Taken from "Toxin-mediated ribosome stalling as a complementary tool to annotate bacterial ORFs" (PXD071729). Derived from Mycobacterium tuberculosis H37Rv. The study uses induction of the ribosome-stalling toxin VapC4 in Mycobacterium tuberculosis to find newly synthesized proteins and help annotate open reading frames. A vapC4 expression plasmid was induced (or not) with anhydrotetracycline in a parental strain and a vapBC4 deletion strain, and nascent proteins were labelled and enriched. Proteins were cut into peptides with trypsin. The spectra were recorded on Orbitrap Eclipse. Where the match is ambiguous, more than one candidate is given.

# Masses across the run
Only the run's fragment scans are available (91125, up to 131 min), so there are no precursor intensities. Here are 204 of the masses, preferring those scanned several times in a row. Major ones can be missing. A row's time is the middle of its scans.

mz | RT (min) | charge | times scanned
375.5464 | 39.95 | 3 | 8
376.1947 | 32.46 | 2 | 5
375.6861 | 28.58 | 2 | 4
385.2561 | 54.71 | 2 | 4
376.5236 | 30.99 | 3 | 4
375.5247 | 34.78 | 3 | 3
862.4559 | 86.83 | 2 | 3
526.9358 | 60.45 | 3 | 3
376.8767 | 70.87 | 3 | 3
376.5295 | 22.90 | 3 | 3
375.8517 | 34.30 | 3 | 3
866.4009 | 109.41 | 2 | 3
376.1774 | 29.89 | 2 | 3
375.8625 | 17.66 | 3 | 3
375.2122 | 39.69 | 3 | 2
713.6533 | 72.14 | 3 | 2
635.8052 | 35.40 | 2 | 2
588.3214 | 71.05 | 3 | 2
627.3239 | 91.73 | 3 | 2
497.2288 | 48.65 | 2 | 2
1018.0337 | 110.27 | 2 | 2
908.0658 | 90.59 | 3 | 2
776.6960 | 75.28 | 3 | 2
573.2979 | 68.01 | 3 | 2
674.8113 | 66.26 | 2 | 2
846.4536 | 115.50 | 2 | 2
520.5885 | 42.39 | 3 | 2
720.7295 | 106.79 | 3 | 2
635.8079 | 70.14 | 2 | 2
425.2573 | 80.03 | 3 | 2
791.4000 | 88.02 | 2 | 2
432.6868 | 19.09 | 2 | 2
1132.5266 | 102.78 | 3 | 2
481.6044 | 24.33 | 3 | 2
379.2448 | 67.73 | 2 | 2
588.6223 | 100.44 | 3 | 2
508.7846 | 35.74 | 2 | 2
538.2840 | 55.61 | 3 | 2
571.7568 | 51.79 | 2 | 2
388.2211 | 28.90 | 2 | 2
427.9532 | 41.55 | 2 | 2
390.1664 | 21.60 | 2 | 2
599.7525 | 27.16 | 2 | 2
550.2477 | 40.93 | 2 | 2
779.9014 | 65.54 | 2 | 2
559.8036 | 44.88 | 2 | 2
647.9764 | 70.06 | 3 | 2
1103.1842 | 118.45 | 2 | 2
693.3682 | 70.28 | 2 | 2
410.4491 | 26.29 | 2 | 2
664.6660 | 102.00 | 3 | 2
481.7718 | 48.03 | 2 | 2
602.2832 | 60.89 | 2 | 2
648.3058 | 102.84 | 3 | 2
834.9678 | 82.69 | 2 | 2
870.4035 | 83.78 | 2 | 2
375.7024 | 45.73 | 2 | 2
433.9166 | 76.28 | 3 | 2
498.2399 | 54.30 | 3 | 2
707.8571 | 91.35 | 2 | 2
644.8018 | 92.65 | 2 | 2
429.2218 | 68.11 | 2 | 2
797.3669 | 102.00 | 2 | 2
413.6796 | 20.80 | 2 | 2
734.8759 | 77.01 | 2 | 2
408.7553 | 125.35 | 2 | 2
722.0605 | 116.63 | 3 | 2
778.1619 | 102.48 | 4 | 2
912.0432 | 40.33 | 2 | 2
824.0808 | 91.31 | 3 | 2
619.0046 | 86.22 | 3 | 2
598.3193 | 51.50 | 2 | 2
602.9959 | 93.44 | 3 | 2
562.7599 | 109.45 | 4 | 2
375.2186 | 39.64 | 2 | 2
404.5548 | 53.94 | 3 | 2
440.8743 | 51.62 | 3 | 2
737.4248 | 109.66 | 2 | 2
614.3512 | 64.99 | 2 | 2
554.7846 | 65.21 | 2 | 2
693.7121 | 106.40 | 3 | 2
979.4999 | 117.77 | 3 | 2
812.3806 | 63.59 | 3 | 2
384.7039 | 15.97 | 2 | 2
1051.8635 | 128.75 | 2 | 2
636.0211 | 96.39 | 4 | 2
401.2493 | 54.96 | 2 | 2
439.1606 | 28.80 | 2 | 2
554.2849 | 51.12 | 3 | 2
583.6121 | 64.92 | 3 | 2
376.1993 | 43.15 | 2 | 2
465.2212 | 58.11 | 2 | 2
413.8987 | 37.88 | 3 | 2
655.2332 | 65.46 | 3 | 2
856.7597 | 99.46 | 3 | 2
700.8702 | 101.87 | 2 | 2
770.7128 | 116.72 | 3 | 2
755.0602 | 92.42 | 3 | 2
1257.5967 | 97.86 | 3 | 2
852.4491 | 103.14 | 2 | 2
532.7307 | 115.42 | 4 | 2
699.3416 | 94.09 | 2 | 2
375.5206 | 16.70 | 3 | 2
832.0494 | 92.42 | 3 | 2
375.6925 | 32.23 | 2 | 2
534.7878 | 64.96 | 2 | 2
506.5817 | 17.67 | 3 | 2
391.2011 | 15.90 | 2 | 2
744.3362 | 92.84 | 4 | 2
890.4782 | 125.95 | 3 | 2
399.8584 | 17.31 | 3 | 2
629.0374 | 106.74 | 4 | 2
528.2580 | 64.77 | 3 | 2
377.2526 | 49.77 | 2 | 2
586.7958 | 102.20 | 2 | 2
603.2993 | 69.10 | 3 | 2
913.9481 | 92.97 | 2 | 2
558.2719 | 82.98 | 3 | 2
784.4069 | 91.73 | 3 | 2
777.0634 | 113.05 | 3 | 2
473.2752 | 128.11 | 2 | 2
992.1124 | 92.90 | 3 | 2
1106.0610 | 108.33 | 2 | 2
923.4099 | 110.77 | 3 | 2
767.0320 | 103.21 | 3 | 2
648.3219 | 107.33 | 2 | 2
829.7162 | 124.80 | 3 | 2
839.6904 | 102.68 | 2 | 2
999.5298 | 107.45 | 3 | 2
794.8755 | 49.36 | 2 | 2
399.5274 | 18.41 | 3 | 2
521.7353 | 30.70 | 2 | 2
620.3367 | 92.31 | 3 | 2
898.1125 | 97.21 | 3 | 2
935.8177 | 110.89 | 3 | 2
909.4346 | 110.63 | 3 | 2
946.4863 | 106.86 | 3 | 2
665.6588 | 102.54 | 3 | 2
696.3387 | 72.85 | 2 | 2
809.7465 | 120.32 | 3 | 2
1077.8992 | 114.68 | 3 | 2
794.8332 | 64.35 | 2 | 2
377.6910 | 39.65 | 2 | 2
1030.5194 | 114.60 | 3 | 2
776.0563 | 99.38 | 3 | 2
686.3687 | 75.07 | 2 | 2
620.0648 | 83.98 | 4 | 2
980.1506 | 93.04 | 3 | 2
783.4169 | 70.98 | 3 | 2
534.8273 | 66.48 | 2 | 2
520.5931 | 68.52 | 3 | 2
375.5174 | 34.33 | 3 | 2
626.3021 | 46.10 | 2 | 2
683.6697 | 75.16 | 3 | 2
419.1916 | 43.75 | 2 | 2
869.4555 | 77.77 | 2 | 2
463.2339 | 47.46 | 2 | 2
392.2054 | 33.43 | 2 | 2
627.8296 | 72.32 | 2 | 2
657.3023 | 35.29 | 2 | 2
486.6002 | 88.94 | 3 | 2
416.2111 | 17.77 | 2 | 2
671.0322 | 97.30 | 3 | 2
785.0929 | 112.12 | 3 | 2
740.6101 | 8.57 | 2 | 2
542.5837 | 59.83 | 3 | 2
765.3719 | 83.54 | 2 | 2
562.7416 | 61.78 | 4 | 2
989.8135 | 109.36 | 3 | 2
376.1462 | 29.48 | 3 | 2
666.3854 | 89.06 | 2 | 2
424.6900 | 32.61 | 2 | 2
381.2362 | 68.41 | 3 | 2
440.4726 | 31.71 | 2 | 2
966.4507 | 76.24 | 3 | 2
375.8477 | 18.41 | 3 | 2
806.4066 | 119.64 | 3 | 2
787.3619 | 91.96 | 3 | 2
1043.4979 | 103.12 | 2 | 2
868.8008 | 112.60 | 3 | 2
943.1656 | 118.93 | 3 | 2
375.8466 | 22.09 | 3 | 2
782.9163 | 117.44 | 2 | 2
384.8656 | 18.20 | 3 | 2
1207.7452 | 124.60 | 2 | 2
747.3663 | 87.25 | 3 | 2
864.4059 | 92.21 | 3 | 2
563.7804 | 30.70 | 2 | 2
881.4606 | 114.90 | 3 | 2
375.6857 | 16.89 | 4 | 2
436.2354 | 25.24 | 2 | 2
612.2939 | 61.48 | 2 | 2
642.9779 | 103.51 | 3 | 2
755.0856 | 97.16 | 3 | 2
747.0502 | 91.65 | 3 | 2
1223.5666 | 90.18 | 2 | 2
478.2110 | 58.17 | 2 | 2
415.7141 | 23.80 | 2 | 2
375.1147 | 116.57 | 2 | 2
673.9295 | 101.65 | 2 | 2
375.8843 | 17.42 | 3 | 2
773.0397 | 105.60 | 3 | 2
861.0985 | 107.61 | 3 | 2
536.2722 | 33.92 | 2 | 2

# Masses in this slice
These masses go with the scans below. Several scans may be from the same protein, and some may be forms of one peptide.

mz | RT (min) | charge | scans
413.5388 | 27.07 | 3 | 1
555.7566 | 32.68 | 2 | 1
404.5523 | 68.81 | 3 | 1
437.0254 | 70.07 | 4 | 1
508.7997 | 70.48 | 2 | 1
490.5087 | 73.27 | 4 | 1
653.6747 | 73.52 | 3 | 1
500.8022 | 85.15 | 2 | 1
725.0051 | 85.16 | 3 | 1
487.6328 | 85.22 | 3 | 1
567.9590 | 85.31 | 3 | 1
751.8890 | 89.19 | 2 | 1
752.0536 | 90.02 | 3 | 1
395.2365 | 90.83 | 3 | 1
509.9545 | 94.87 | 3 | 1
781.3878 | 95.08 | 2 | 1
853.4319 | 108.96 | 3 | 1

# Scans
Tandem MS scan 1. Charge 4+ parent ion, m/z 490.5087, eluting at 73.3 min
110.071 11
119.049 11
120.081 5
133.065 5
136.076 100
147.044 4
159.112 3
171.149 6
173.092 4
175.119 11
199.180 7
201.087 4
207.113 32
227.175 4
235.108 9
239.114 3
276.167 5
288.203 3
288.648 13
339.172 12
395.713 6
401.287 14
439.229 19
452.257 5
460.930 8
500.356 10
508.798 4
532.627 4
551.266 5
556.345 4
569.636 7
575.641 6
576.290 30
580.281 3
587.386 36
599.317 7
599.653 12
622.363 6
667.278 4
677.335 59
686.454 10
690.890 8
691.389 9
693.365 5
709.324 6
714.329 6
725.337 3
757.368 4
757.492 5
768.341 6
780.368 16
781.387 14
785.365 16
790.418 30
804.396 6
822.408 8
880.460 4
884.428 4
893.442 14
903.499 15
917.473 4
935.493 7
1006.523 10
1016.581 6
Identified fragments: 175.119 = y1, 276.167 = y2, 439.229 = y3, 576.290 = y4, 288.648 = y4(2+), 677.335 = y5, 339.172 = y5(2+), 790.418 = y6, 395.713 = y6(2+), 903.499 = y7, 452.257 = y7(2+), 1016.581 = y8, 508.798 = y8(2+), 622.363 = y11(2+), 690.890 = y12(2+), 460.930 = y12(3+), 532.627 = y14(3+), 575.641 = y15(3+), 599.317 = y16(3+), 235.108 = b2, 207.113 = a2, 173.092 = internal AE-CO, 199.180 = internal IL-CO, 201.087 = internal AE, 227.175 = internal IL, 239.114 = internal TH, 110.071 = imm(H), 136.076 = imm(Y), 599.653 = y16(3+) iso1, 691.389 = y12(2+) iso1
Peptide: YAESQHGGILLITHYTR (99%)
Protein: Probable conserved ATP-binding protein ABC transporter (Rv1463, O53154)

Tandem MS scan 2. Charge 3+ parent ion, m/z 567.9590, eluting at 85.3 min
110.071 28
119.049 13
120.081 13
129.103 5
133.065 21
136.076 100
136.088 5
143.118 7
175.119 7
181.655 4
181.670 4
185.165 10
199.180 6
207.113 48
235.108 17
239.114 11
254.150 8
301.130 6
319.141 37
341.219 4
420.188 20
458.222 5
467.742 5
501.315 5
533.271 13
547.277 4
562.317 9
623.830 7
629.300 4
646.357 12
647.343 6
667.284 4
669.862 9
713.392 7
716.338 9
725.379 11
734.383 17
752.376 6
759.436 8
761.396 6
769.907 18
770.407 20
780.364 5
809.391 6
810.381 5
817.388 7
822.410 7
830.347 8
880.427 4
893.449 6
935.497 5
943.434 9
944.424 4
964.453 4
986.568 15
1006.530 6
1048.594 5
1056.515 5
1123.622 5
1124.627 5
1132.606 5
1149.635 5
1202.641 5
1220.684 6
Compared with scan 1, the neutral mass is about 257.15 Da lighter. The peaks in common include that scan's b2. Moved by the same mass: that scan's y4 to 319.141 (y2 here), y5 to 420.188 (y3 here), y6 to 533.271 (y4 here), y7 to 646.357 (y5 here), y8 to 759.436 (y6 here).
Identified fragments: 319.141 = y2, 420.188 = y3, 533.271 = y4, 646.357 = y5, 759.436 = y6, 986.568 = y9, 1123.622 = y10, 562.317 = y10(2+), 669.862 = y12(2+), 734.383 = y13(2+), 769.907 = y14(2+), 235.108 = b2, 830.347 = b8, 943.434 = b9, 1056.515 = b10, 301.130 = y2-H2O, 725.379 = y13-H2O(2+), 761.396 = y14-NH3(2+), 207.113 = a2, 239.114 = internal TH, 341.219 = internal GGIL, 110.071 = imm(H), 136.076 = imm(Y), 770.407 = y14(2+) iso1, 1124.627 = y10 iso1
Peptide: YAESQHGGILLITHY (99%)
Protein: Probable conserved ATP-binding protein ABC transporter (Rv1463, O53154)

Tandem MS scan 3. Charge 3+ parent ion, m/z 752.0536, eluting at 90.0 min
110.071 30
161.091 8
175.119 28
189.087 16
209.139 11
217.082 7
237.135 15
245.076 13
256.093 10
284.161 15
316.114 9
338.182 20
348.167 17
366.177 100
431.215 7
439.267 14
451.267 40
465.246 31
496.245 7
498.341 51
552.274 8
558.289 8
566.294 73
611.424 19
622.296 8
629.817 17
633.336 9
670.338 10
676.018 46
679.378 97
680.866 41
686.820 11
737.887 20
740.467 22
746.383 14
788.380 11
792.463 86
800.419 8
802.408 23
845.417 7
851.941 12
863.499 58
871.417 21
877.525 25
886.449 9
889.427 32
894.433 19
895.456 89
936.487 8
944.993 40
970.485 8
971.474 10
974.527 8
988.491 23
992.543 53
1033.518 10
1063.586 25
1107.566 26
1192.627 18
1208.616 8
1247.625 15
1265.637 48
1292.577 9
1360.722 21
Identified fragments: 175.119 = y1, 498.341 = y4, 611.424 = y5, 740.467 = y6, 877.525 = y7, 439.267 = y7(2+), 992.543 = y8, 1063.586 = y9, 1192.627 = y10, 1360.722 = y12, 680.866 = y12(2+), 737.887 = y13(2+), 802.408 = y14(2+), 851.941 = y15(2+), 895.456 = y16(2+), 944.993 = y17(2+), 676.018 = y18(3+), 366.177 = b3, 465.246 = b4, 552.274 = b5, 894.433 = b8, 496.245 = b9(2+), 886.449 = y16-H2O(2+), 936.487 = y17-NH3(2+), 348.167 = b3-H2O, 633.336 = b6-H2O, 338.182 = a3, 746.383 = prec-NH3(3+), 209.139 = internal HV-CO, 237.135 = internal HV, 316.114 = internal EAD, 110.071 = imm(H)
Peptide: DLHVSVENPAEADHEIPILR (99%)
Protein: Probable conserved ATP-binding protein ABC transporter (Rv1463, O53154)
Likely also present: STLEKDNTVGTDEALLDIYR/3 at m/z 751.71, with 189.087 = b2, 431.215 = b4, 451.267 = y3, 566.294 = y4, 679.378 = y5, 788.380 = b7, 792.463 = y6, 863.499 = y7, 889.427 = b8, 988.491 = b9, 1107.566 = y9, 1208.616 = y10, 1265.637 = y11

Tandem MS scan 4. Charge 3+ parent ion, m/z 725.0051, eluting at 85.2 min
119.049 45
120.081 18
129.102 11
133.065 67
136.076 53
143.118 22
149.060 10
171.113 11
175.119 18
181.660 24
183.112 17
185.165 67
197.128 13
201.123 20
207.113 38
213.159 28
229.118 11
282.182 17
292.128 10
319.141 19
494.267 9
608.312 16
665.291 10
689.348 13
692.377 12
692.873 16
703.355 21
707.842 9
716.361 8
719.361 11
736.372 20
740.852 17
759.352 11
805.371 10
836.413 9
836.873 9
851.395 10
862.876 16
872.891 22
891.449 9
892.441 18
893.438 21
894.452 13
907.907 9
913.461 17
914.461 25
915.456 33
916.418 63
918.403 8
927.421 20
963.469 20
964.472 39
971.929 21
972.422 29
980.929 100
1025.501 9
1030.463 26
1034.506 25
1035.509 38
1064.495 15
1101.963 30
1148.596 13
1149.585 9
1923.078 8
Identified fragments: 175.119 = y1, 494.267 = y4, 608.312 = y5, 736.372 = y6, 851.395 = y7, 964.472 = y8, 707.842 = y12(2+), 872.891 = y16(2+), 916.418 = y17(2+), 980.929 = y18(2+), 1030.463 = y19(2+), 213.159 = b2, 759.352 = b8, 971.929 = y18-H2O(2+), 972.422 = y18-NH3(2+), 185.165 = a2, 201.123 = internal VE-CO, 229.118 = internal VE, 136.076 = imm(Y)
Peptide: IVESGGSELADELDQNGYVR with a sodium ion in place of a proton (+21.982 Da) (unlocalised) (90%)
Protein: Probable conserved ATP-binding protein ABC transporter (Rv1463, O53154)

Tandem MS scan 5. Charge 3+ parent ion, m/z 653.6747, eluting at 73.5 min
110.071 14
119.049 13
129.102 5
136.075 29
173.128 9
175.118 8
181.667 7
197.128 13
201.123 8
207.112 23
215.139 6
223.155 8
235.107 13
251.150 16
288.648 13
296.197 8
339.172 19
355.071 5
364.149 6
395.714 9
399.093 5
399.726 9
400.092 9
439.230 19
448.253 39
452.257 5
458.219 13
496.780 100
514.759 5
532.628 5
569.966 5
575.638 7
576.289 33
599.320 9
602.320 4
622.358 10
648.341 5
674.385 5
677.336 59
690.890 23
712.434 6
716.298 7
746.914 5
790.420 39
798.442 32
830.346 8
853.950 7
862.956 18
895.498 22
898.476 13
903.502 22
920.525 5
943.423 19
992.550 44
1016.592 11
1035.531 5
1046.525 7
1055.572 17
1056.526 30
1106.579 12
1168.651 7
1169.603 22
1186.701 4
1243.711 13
The same neutral mass as scan 1, at another charge and at about the same time. Recurring here: that scan's y7, y7(2+), y8, y11(2+), y12(2+), y14(3+), y15(3+) and y16(3+).
Identified fragments: 175.118 = y1, 439.230 = y3, 576.289 = y4, 288.648 = y4(2+), 677.336 = y5, 339.172 = y5(2+), 790.420 = y6, 395.714 = y6(2+), 903.502 = y7, 452.257 = y7(2+), 1016.592 = y8, 1186.701 = y10, 1243.711 = y11, 622.358 = y11(2+), 690.890 = y12(2+), 798.442 = y14(2+), 532.628 = y14(3+), 862.956 = y15(2+), 575.638 = y15(3+), 898.476 = y16(2+), 599.320 = y16(3+), 235.107 = b2, 364.149 = b3, 716.298 = b6, 830.346 = b8, 943.423 = b9, 1056.526 = b10, 1169.603 = b11, 853.950 = y15-H2O(2+), 207.112 = a2, 197.128 = internal IT-H2O, 215.139 = internal IT, 110.071 = imm(H), 136.075 = imm(Y)
Peptide: YAESQHGGILLITHYTR (99%)
Protein: Probable conserved ATP-binding protein ABC transporter (Rv1463, O53154)
Likely also present: HLVDEPQNLIK/2 at m/z 653.36, with 251.150 = b2, 712.434 = y6, 1046.525 = b9, 1055.572 = y9, 1168.651 = y10

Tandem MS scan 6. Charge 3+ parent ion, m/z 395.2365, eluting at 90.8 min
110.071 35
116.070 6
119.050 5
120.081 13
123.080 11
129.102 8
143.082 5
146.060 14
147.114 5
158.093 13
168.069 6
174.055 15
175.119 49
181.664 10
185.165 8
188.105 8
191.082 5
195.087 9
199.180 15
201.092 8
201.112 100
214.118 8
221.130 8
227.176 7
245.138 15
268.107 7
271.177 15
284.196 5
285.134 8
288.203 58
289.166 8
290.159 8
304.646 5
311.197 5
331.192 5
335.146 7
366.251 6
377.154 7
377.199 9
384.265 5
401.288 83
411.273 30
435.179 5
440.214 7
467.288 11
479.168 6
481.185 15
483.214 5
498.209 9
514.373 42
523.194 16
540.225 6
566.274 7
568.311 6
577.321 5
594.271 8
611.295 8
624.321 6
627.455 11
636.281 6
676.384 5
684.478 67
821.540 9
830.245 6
Identified fragments: 175.119 = y1, 288.203 = y2, 401.288 = y3, 514.373 = y4, 627.455 = y5, 684.478 = y6, 821.540 = y7, 411.273 = y7(2+), 158.093 = y1-NH3, 271.177 = y2-NH3, 384.265 = y3-NH3, 540.225 = b5-NH3, 188.105 = a2, 195.087 = internal HG, 199.180 = internal LL-CO, 227.176 = internal LL, 284.196 = internal GLL, 285.134 = internal FH, 110.071 = imm(H), 120.081 = imm(F)
Peptide: NTFHGLLLLR (99%)
Protein: Inactive dihydropteroate synthase 2 (folP2, P9WNC9)

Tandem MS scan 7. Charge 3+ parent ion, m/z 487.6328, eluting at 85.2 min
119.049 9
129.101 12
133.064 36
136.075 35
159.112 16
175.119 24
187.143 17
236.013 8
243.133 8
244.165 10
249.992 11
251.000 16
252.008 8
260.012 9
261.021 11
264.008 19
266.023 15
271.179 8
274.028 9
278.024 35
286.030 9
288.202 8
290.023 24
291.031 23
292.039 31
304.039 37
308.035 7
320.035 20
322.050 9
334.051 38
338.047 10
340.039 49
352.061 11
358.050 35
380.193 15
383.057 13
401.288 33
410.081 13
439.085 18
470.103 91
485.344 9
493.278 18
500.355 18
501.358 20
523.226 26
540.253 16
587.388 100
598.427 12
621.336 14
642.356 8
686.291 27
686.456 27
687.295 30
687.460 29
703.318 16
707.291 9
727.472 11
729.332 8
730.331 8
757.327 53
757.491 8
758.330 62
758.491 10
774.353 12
Identified fragments: 244.165 = y2, 485.344 = y4, 598.427 = y5, 727.472 = y6, 380.193 = b3, 493.278 = b4, 621.336 = b5, 129.101 = y1-H2O
Peptide: HEILQLELLKPK (90%)
Protein: Probable conserved ATP-binding protein ABC transporter (Rv1463, O53154)

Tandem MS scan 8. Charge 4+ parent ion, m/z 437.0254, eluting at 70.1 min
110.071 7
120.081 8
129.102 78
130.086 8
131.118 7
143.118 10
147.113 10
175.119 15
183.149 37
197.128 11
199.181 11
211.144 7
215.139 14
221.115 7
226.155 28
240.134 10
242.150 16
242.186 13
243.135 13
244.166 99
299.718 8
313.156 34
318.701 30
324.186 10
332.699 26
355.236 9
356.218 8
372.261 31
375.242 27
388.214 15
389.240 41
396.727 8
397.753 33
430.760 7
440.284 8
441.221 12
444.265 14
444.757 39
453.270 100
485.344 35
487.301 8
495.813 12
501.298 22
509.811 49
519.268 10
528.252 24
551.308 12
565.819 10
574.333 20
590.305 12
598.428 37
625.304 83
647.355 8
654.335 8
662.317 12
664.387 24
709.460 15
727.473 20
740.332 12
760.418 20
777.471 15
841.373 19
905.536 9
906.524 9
Compared with scan 7, the neutral mass is about 284.20 Da heavier. The peaks in common include scan 7's y2, y4, y5 and y6. Moved by the same mass: scan 7's b3 to 664.387 (b5 here), b4 to 777.471 (b6 here), b5 to 905.536 (b7 here).
Identified fragments: 147.113 = y1, 244.166 = y2, 372.261 = y3, 485.344 = y4, 598.428 = y5, 299.718 = y5(2+), 727.473 = y6, 551.308 = b4, 664.387 = b5, 332.699 = b5(2+), 777.471 = b6, 389.240 = b6(2+), 905.536 = b7, 453.270 = b7(2+), 509.811 = b8(2+), 574.333 = b9(2+), 129.102 = y1-H2O, 130.086 = y1-NH3, 226.155 = y2-H2O, 355.236 = y3-NH3, 709.460 = y6-H2O, 324.186 = b5-NH3(2+), 444.265 = b7-H2O(2+), 444.757 = b7-NH3(2+), 501.298 = b8-NH3(2+), 565.819 = b9-NH3(2+), 215.139 = internal EI-CO, 242.150 = internal LQ, 242.186 = internal LK, 243.135 = internal EI, 356.218 = internal EIL, 110.071 = imm(H)
Peptide: KRHEILQLELLKPK (99%)
Protein: Probable conserved ATP-binding protein ABC transporter (Rv1463, O53154)

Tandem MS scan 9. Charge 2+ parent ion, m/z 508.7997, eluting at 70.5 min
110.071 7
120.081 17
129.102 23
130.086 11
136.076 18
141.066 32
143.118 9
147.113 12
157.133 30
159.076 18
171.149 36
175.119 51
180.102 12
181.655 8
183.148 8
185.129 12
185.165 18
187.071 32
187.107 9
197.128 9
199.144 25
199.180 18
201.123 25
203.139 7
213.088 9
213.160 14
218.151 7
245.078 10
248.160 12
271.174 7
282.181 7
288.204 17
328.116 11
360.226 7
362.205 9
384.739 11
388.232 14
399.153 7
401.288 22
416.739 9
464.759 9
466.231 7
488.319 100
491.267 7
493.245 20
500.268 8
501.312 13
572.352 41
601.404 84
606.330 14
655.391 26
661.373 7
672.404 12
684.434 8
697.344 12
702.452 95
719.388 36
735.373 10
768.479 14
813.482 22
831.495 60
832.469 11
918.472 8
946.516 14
Identified fragments: 175.119 = y1, 388.232 = y3, 501.312 = y4, 572.352 = y5, 719.388 = y6, 832.469 = y7, 416.739 = y7(2+), 185.129 = b2, 655.391 = y6-CH4SO, 384.739 = y7-CH4SO(2+), 157.133 = a2
Peptide: ALIM[Oxidation]AIVNR (99%)
Protein: Inactive dihydropteroate synthase 2 (folP2, P9WNC9)

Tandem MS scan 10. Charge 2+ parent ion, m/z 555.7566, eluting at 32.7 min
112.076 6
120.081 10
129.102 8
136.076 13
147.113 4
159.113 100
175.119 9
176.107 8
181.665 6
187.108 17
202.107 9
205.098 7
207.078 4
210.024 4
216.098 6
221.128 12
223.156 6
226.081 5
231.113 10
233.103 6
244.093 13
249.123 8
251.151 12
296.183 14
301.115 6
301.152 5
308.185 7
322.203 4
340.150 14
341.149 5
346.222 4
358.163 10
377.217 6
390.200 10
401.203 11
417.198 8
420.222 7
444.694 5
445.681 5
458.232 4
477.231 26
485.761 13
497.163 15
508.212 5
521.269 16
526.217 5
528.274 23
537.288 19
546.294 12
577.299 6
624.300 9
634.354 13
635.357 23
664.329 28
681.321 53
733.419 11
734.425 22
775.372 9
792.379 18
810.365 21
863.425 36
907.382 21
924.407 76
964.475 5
Identified fragments: 147.113 = y1, 390.200 = y4, 477.231 = y5, 624.300 = y6, 681.321 = y7, 810.365 = y8, 924.407 = y9, 187.108 = b2, 301.152 = b3, 129.102 = y1-H2O, 907.382 = y9-NH3, 159.113 = a2, 226.081 = internal GGE-H2O, 244.093 = internal GGE, 301.115 = internal NEG, 120.081 = imm(F)
Peptide: SVNEGFSGGEK (99%)
Protein: Probable conserved ATP-binding protein ABC transporter (Rv1463, O53154)
Likely also present: FTAQSAETTR/2 at m/z 556.27, with 175.119 = y1, 249.123 = b2, 377.217 = y3, 577.299 = y5, 664.329 = y6, 863.425 = y8, 964.475 = y9

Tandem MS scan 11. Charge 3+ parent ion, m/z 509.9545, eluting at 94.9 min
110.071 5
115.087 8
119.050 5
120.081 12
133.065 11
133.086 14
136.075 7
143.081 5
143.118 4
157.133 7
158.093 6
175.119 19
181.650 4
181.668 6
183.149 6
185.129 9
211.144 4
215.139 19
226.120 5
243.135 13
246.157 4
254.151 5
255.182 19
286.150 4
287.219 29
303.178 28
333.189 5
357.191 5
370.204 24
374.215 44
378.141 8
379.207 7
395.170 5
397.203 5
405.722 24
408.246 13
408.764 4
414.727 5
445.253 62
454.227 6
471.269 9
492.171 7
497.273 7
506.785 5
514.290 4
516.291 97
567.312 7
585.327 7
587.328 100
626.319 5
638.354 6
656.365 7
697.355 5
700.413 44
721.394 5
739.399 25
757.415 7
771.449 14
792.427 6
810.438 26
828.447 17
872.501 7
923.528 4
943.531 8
Identified fragments: 175.119 = y1, 246.157 = y2, 303.178 = y3, 374.215 = y4, 445.253 = y5, 516.291 = y6, 587.328 = y7, 700.413 = y8, 771.449 = y9, 872.501 = y10, 943.531 = y11, 243.135 = b2, 514.290 = b5, 585.327 = b6, 656.365 = b7, 757.415 = b8, 828.447 = b9, 158.093 = y1-NH3, 286.150 = y3-NH3, 357.191 = y4-NH3, 567.312 = b6-H2O, 638.354 = b7-H2O, 739.399 = b8-H2O, 810.438 = b9-H2O, 923.528 = b10-H2O, 215.139 = a2, 115.087 = internal AA-CO, 143.081 = internal AA, 157.133 = internal LA-CO, 185.129 = internal LA
Peptide: LEGTLAATALAAAAGAR (99%)
Protein: Inactive dihydropteroate synthase 2 (folP2, P9WNC9)

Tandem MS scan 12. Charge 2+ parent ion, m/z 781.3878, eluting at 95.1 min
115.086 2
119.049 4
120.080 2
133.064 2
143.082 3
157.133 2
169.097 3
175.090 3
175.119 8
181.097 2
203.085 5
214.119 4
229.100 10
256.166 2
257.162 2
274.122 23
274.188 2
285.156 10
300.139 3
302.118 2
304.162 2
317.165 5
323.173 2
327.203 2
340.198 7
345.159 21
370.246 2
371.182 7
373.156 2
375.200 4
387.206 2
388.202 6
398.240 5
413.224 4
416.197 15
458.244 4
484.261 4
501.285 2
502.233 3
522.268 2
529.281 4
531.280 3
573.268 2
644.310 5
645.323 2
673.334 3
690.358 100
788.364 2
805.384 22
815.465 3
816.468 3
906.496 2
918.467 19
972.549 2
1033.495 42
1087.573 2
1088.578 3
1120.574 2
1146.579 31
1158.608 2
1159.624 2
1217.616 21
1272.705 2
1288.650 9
Identified fragments: 175.119 = y1, 304.162 = y2, 375.200 = y3, 522.268 = y4, 690.358 = y6, 805.384 = y7, 918.467 = y8, 1033.495 = y9, 1146.579 = y10, 1217.616 = y11, 1288.650 = y12, 143.082 = b2, 274.122 = b3, 345.159 = b4, 416.197 = b5, 529.281 = b6, 644.310 = b7, 673.334 = y6-NH3, 788.364 = y7-NH3, 115.086 = a2, 317.165 = a4, 388.202 = a5, 501.285 = a6, 169.097 = internal PA, 175.090 = internal AM-CO, 203.085 = internal AM, 256.166 = internal AAL, 387.206 = internal MAAL, 120.080 = imm(F)
Peptide: AAMAALDIDPAFAER (99%)
Protein: Probable conserved ATP-binding protein ABC transporter (Rv1463, O53154)

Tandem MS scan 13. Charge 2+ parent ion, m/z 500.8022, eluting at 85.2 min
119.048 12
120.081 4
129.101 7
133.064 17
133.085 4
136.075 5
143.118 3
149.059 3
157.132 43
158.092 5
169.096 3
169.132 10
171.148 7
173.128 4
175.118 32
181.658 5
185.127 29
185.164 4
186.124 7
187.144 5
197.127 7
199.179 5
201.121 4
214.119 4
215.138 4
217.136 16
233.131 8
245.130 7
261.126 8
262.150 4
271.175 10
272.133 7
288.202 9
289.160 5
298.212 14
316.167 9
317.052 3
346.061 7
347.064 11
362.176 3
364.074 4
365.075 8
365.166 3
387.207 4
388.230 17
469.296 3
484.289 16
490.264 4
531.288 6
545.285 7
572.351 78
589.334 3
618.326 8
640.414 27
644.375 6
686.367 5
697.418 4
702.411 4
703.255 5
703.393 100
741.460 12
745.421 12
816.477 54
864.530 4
Relative to scan 9, this peptide measures about 15.99 Da lighter. The peaks in common include that scan's b2, y1, y3 and y5. Moved by the same mass: that scan's y6 to 703.393, y7 to 816.477.
Identified fragments: 175.118 = y1, 289.160 = y2, 388.230 = y3, 572.351 = y5, 703.393 = y6, 816.477 = y7, 185.127 = b2, 298.212 = b3, 158.092 = y1-NH3, 272.133 = y2-NH3, 484.289 = y4-NH3, 686.367 = y6-NH3, 157.132 = a2, 186.124 = internal VN-CO, 214.119 = internal VN, 217.136 = internal IM-CO, 245.130 = internal IM, 316.167 = internal IMA
Peptide: ALIMAIVNR (99%)
Protein: Inactive dihydropteroate synthase 2 (folP2, P9WNC9)

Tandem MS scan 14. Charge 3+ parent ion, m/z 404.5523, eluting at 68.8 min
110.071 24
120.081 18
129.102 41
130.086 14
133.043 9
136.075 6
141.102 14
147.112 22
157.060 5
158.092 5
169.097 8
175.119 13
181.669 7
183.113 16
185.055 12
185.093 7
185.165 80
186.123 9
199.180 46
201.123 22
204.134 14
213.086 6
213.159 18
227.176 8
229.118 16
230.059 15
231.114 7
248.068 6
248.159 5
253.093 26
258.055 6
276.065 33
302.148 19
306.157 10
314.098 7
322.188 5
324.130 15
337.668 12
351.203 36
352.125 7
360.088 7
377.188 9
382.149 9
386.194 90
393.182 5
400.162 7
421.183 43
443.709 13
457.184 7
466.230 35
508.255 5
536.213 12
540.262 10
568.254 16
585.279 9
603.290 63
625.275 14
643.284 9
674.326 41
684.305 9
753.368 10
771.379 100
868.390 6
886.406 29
Identified fragments: 147.112 = y1, 204.134 = y2, 351.203 = y3, 466.230 = y4, 603.290 = y5, 302.148 = y5(2+), 674.326 = y6, 337.668 = y6(2+), 771.379 = y7, 386.194 = y7(2+), 886.406 = y8, 443.709 = y8(2+), 213.159 = b2, 129.102 = y1-H2O, 130.086 = y1-NH3, 186.123 = y2-H2O, 585.279 = y5-H2O, 753.368 = y7-H2O, 377.188 = y7-H2O(2+), 868.390 = y8-H2O, 185.165 = a2, 141.102 = internal PA-CO, 169.097 = internal PA, 185.093 = internal DP-CO, 199.180 = internal LI-CO, 201.123 = internal ID-CO, 213.086 = internal DP, 227.176 = internal LI, 229.118 = internal ID, 253.093 = internal HD, 306.157 = internal PAH, 324.130 = internal AHD, 400.162 = internal HDF, 421.183 = internal DPAH, 457.184 = internal HDFG, 568.254 = internal PAHDF, 625.275 = internal PAHDFG, 110.071 = imm(H), 120.081 = imm(F)
Peptide: VLIDPAHDFGK (99%)
Protein: Inactive dihydropteroate synthase 2 (folP2, P9WNC9)

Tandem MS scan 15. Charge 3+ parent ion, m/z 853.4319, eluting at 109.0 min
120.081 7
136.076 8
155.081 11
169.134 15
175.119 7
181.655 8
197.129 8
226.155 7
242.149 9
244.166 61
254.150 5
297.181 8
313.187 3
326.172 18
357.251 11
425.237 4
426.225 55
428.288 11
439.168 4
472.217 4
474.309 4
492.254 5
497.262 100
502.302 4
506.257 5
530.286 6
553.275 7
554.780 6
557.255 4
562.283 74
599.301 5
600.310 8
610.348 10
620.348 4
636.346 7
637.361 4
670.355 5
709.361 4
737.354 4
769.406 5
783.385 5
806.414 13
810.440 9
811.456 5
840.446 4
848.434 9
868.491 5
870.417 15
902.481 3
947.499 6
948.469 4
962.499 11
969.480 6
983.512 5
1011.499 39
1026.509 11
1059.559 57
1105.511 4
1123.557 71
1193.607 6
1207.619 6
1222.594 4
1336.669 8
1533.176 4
Identified fragments: 175.119 = y1, 636.346 = y5, 783.385 = y6, 870.417 = y7, 969.480 = y8, 1026.509 = y9, 1123.557 = y10, 562.283 = y10(2+), 242.149 = b3, 502.302 = b5, 848.434 = b8, 1011.499 = b9, 1207.619 = b11, 1336.669 = b12, 806.414 = y7-CH4SO, 1059.559 = y10-CH4SO, 530.286 = y10-CH4SO(2+), 553.275 = y10-H2O(2+), 947.499 = b9-CH4SO, 474.309 = a5, 254.150 = internal VPG, 326.172 = internal PVE, 425.237 = internal PVEV, 439.168 = internal M[Oxidation]QY, 120.081 = imm(F), 136.076 = imm(Y)
Peptide: AGLFLAM[Oxidation]QYPVEVPGVSM[Oxidation]SNFLR (99%)
Protein: Probable conserved ATP-binding protein ABC transporter (Rv1463, O53154)

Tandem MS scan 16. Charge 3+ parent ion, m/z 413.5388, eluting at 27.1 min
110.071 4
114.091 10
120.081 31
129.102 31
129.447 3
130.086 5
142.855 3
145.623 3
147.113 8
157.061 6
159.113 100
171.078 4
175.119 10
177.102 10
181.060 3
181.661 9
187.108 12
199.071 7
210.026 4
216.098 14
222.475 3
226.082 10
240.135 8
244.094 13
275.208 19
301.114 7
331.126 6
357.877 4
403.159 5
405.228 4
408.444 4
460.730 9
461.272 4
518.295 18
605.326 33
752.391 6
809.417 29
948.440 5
Relative to scan 10, the neutral mass is about 128.10 Da heavier. Shared peaks include scan 10's b2 and y1. Shifted by that mass: that scan's y4 to 518.295 (y5 here), y5 to 605.326 (y6 here), y6 to 752.391 (y7 here), y7 to 809.417 (y8 here).
Identified fragments: 147.113 = y1, 275.208 = y2, 461.272 = y4, 518.295 = y5, 605.326 = y6, 752.391 = y7, 809.417 = y8, 187.108 = b2, 129.102 = y1-H2O, 130.086 = y1-NH3, 460.730 = y9-H2O(2+), 159.113 = a2, 216.098 = internal NE-CO, 226.082 = internal NE-H2O, 244.094 = internal NE, 301.114 = internal NEG, 331.126 = internal SGGE, 120.081 = imm(F)
Peptide: SVNEGFSGGEKK (99%)
Protein: Probable conserved ATP-binding protein ABC transporter (Rv1463, O53154)

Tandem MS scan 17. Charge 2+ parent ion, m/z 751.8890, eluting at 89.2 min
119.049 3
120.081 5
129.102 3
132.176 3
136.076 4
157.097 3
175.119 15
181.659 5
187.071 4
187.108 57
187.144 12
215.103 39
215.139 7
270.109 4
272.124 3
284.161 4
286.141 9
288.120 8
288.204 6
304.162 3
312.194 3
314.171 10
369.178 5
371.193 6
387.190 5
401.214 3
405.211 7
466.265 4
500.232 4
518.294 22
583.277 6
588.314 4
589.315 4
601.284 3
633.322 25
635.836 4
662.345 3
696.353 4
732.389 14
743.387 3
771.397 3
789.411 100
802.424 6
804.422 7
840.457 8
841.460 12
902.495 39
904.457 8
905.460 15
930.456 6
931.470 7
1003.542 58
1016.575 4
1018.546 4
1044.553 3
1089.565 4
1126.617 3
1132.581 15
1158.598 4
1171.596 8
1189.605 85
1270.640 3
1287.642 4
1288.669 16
Identified fragments: 175.119 = y1, 304.162 = y2, 405.211 = y3, 518.294 = y4, 633.322 = y5, 732.389 = y6, 789.411 = y7, 902.495 = y8, 1003.542 = y9, 1132.581 = y10, 1189.605 = y11, 1288.669 = y12, 215.103 = b2, 314.171 = b3, 371.193 = b4, 500.232 = b5, 601.284 = b6, 771.397 = b8, 1171.596 = y11-H2O, 635.836 = y12-H2O(2+), 583.277 = b6-H2O, 696.353 = b7-H2O, 187.108 = a2, 129.102 = internal VG-CO, 157.097 = internal VG, 187.071 = internal GE, 187.144 = internal TL-CO, 215.139 = internal TL, 270.109 = internal GET-H2O, 272.124 = internal GVD, 286.141 = internal VGE, 288.120 = internal GET, 387.190 = internal VGET
Peptide: DVVGETLGVDLTER (99%)
Protein: Inactive dihydropteroate synthase 2 (folP2, P9WNC9)

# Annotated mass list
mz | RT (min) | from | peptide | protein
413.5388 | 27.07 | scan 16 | SVNEGFSGGEKK | Probable conserved ATP-binding protein ABC transporter (O53154)
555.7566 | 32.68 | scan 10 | SVNEGFSGGEK | Probable conserved ATP-binding protein ABC transporter (O53154)
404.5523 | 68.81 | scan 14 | VLIDPAHDFGK | folP2
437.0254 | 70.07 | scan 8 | KRHEILQLELLKPK | Probable conserved ATP-binding protein ABC transporter (O53154)
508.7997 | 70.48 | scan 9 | ALIM[Oxidation]AIVNR | folP2
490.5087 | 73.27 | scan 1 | YAESQHGGILLITHYTR | Probable conserved ATP-binding protein ABC transporter (O53154)
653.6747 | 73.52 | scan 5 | YAESQHGGILLITHYTR | Probable conserved ATP-binding protein ABC transporter (O53154)
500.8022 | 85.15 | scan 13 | ALIMAIVNR | folP2
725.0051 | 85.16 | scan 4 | IVESGGSELADELDQNGYVR and a sodium ion in place of a proton (+21.982 Da), position not fixed by the fragments | Probable conserved ATP-binding protein ABC transporter (O53154)
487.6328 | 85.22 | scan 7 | HEILQLELLKPK | Probable conserved ATP-binding protein ABC transporter (O53154)
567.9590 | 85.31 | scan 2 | YAESQHGGILLITHY | Probable conserved ATP-binding protein ABC transporter (O53154)
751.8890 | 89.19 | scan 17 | DVVGETLGVDLTER | folP2
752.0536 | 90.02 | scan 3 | DLHVSVENPAEADHEIPILR | Probable conserved ATP-binding protein ABC transporter (O53154)
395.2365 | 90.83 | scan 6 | NTFHGLLLLR | folP2
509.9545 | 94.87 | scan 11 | LEGTLAATALAAAAGAR | folP2
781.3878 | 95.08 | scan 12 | AAMAALDIDPAFAER | Probable conserved ATP-binding protein ABC transporter (O53154)
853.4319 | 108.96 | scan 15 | AGLFLAM[Oxidation]QYPVEVPGVSM[Oxidation]SNFLR | Probable conserved ATP-binding protein ABC transporter (O53154)

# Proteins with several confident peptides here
- Scans 1, 2, 3, 4, 5, 7, 8, 10, 12, 15 and 16: 10 peptides of Probable conserved ATP-binding protein ABC transporter (Rv1463, O53154). These scans cover residues 8-27, 87-109, 131-170, 196-212 and 230-249 of its 266 residues.
- Scans 6, 9, 11, 13, 14 and 17: 5 peptides of Inactive dihydropteroate synthase 2 (folP2, P9WNC9). These scans cover residues 42-50, 214-234 and 254-284 of its 318 residues.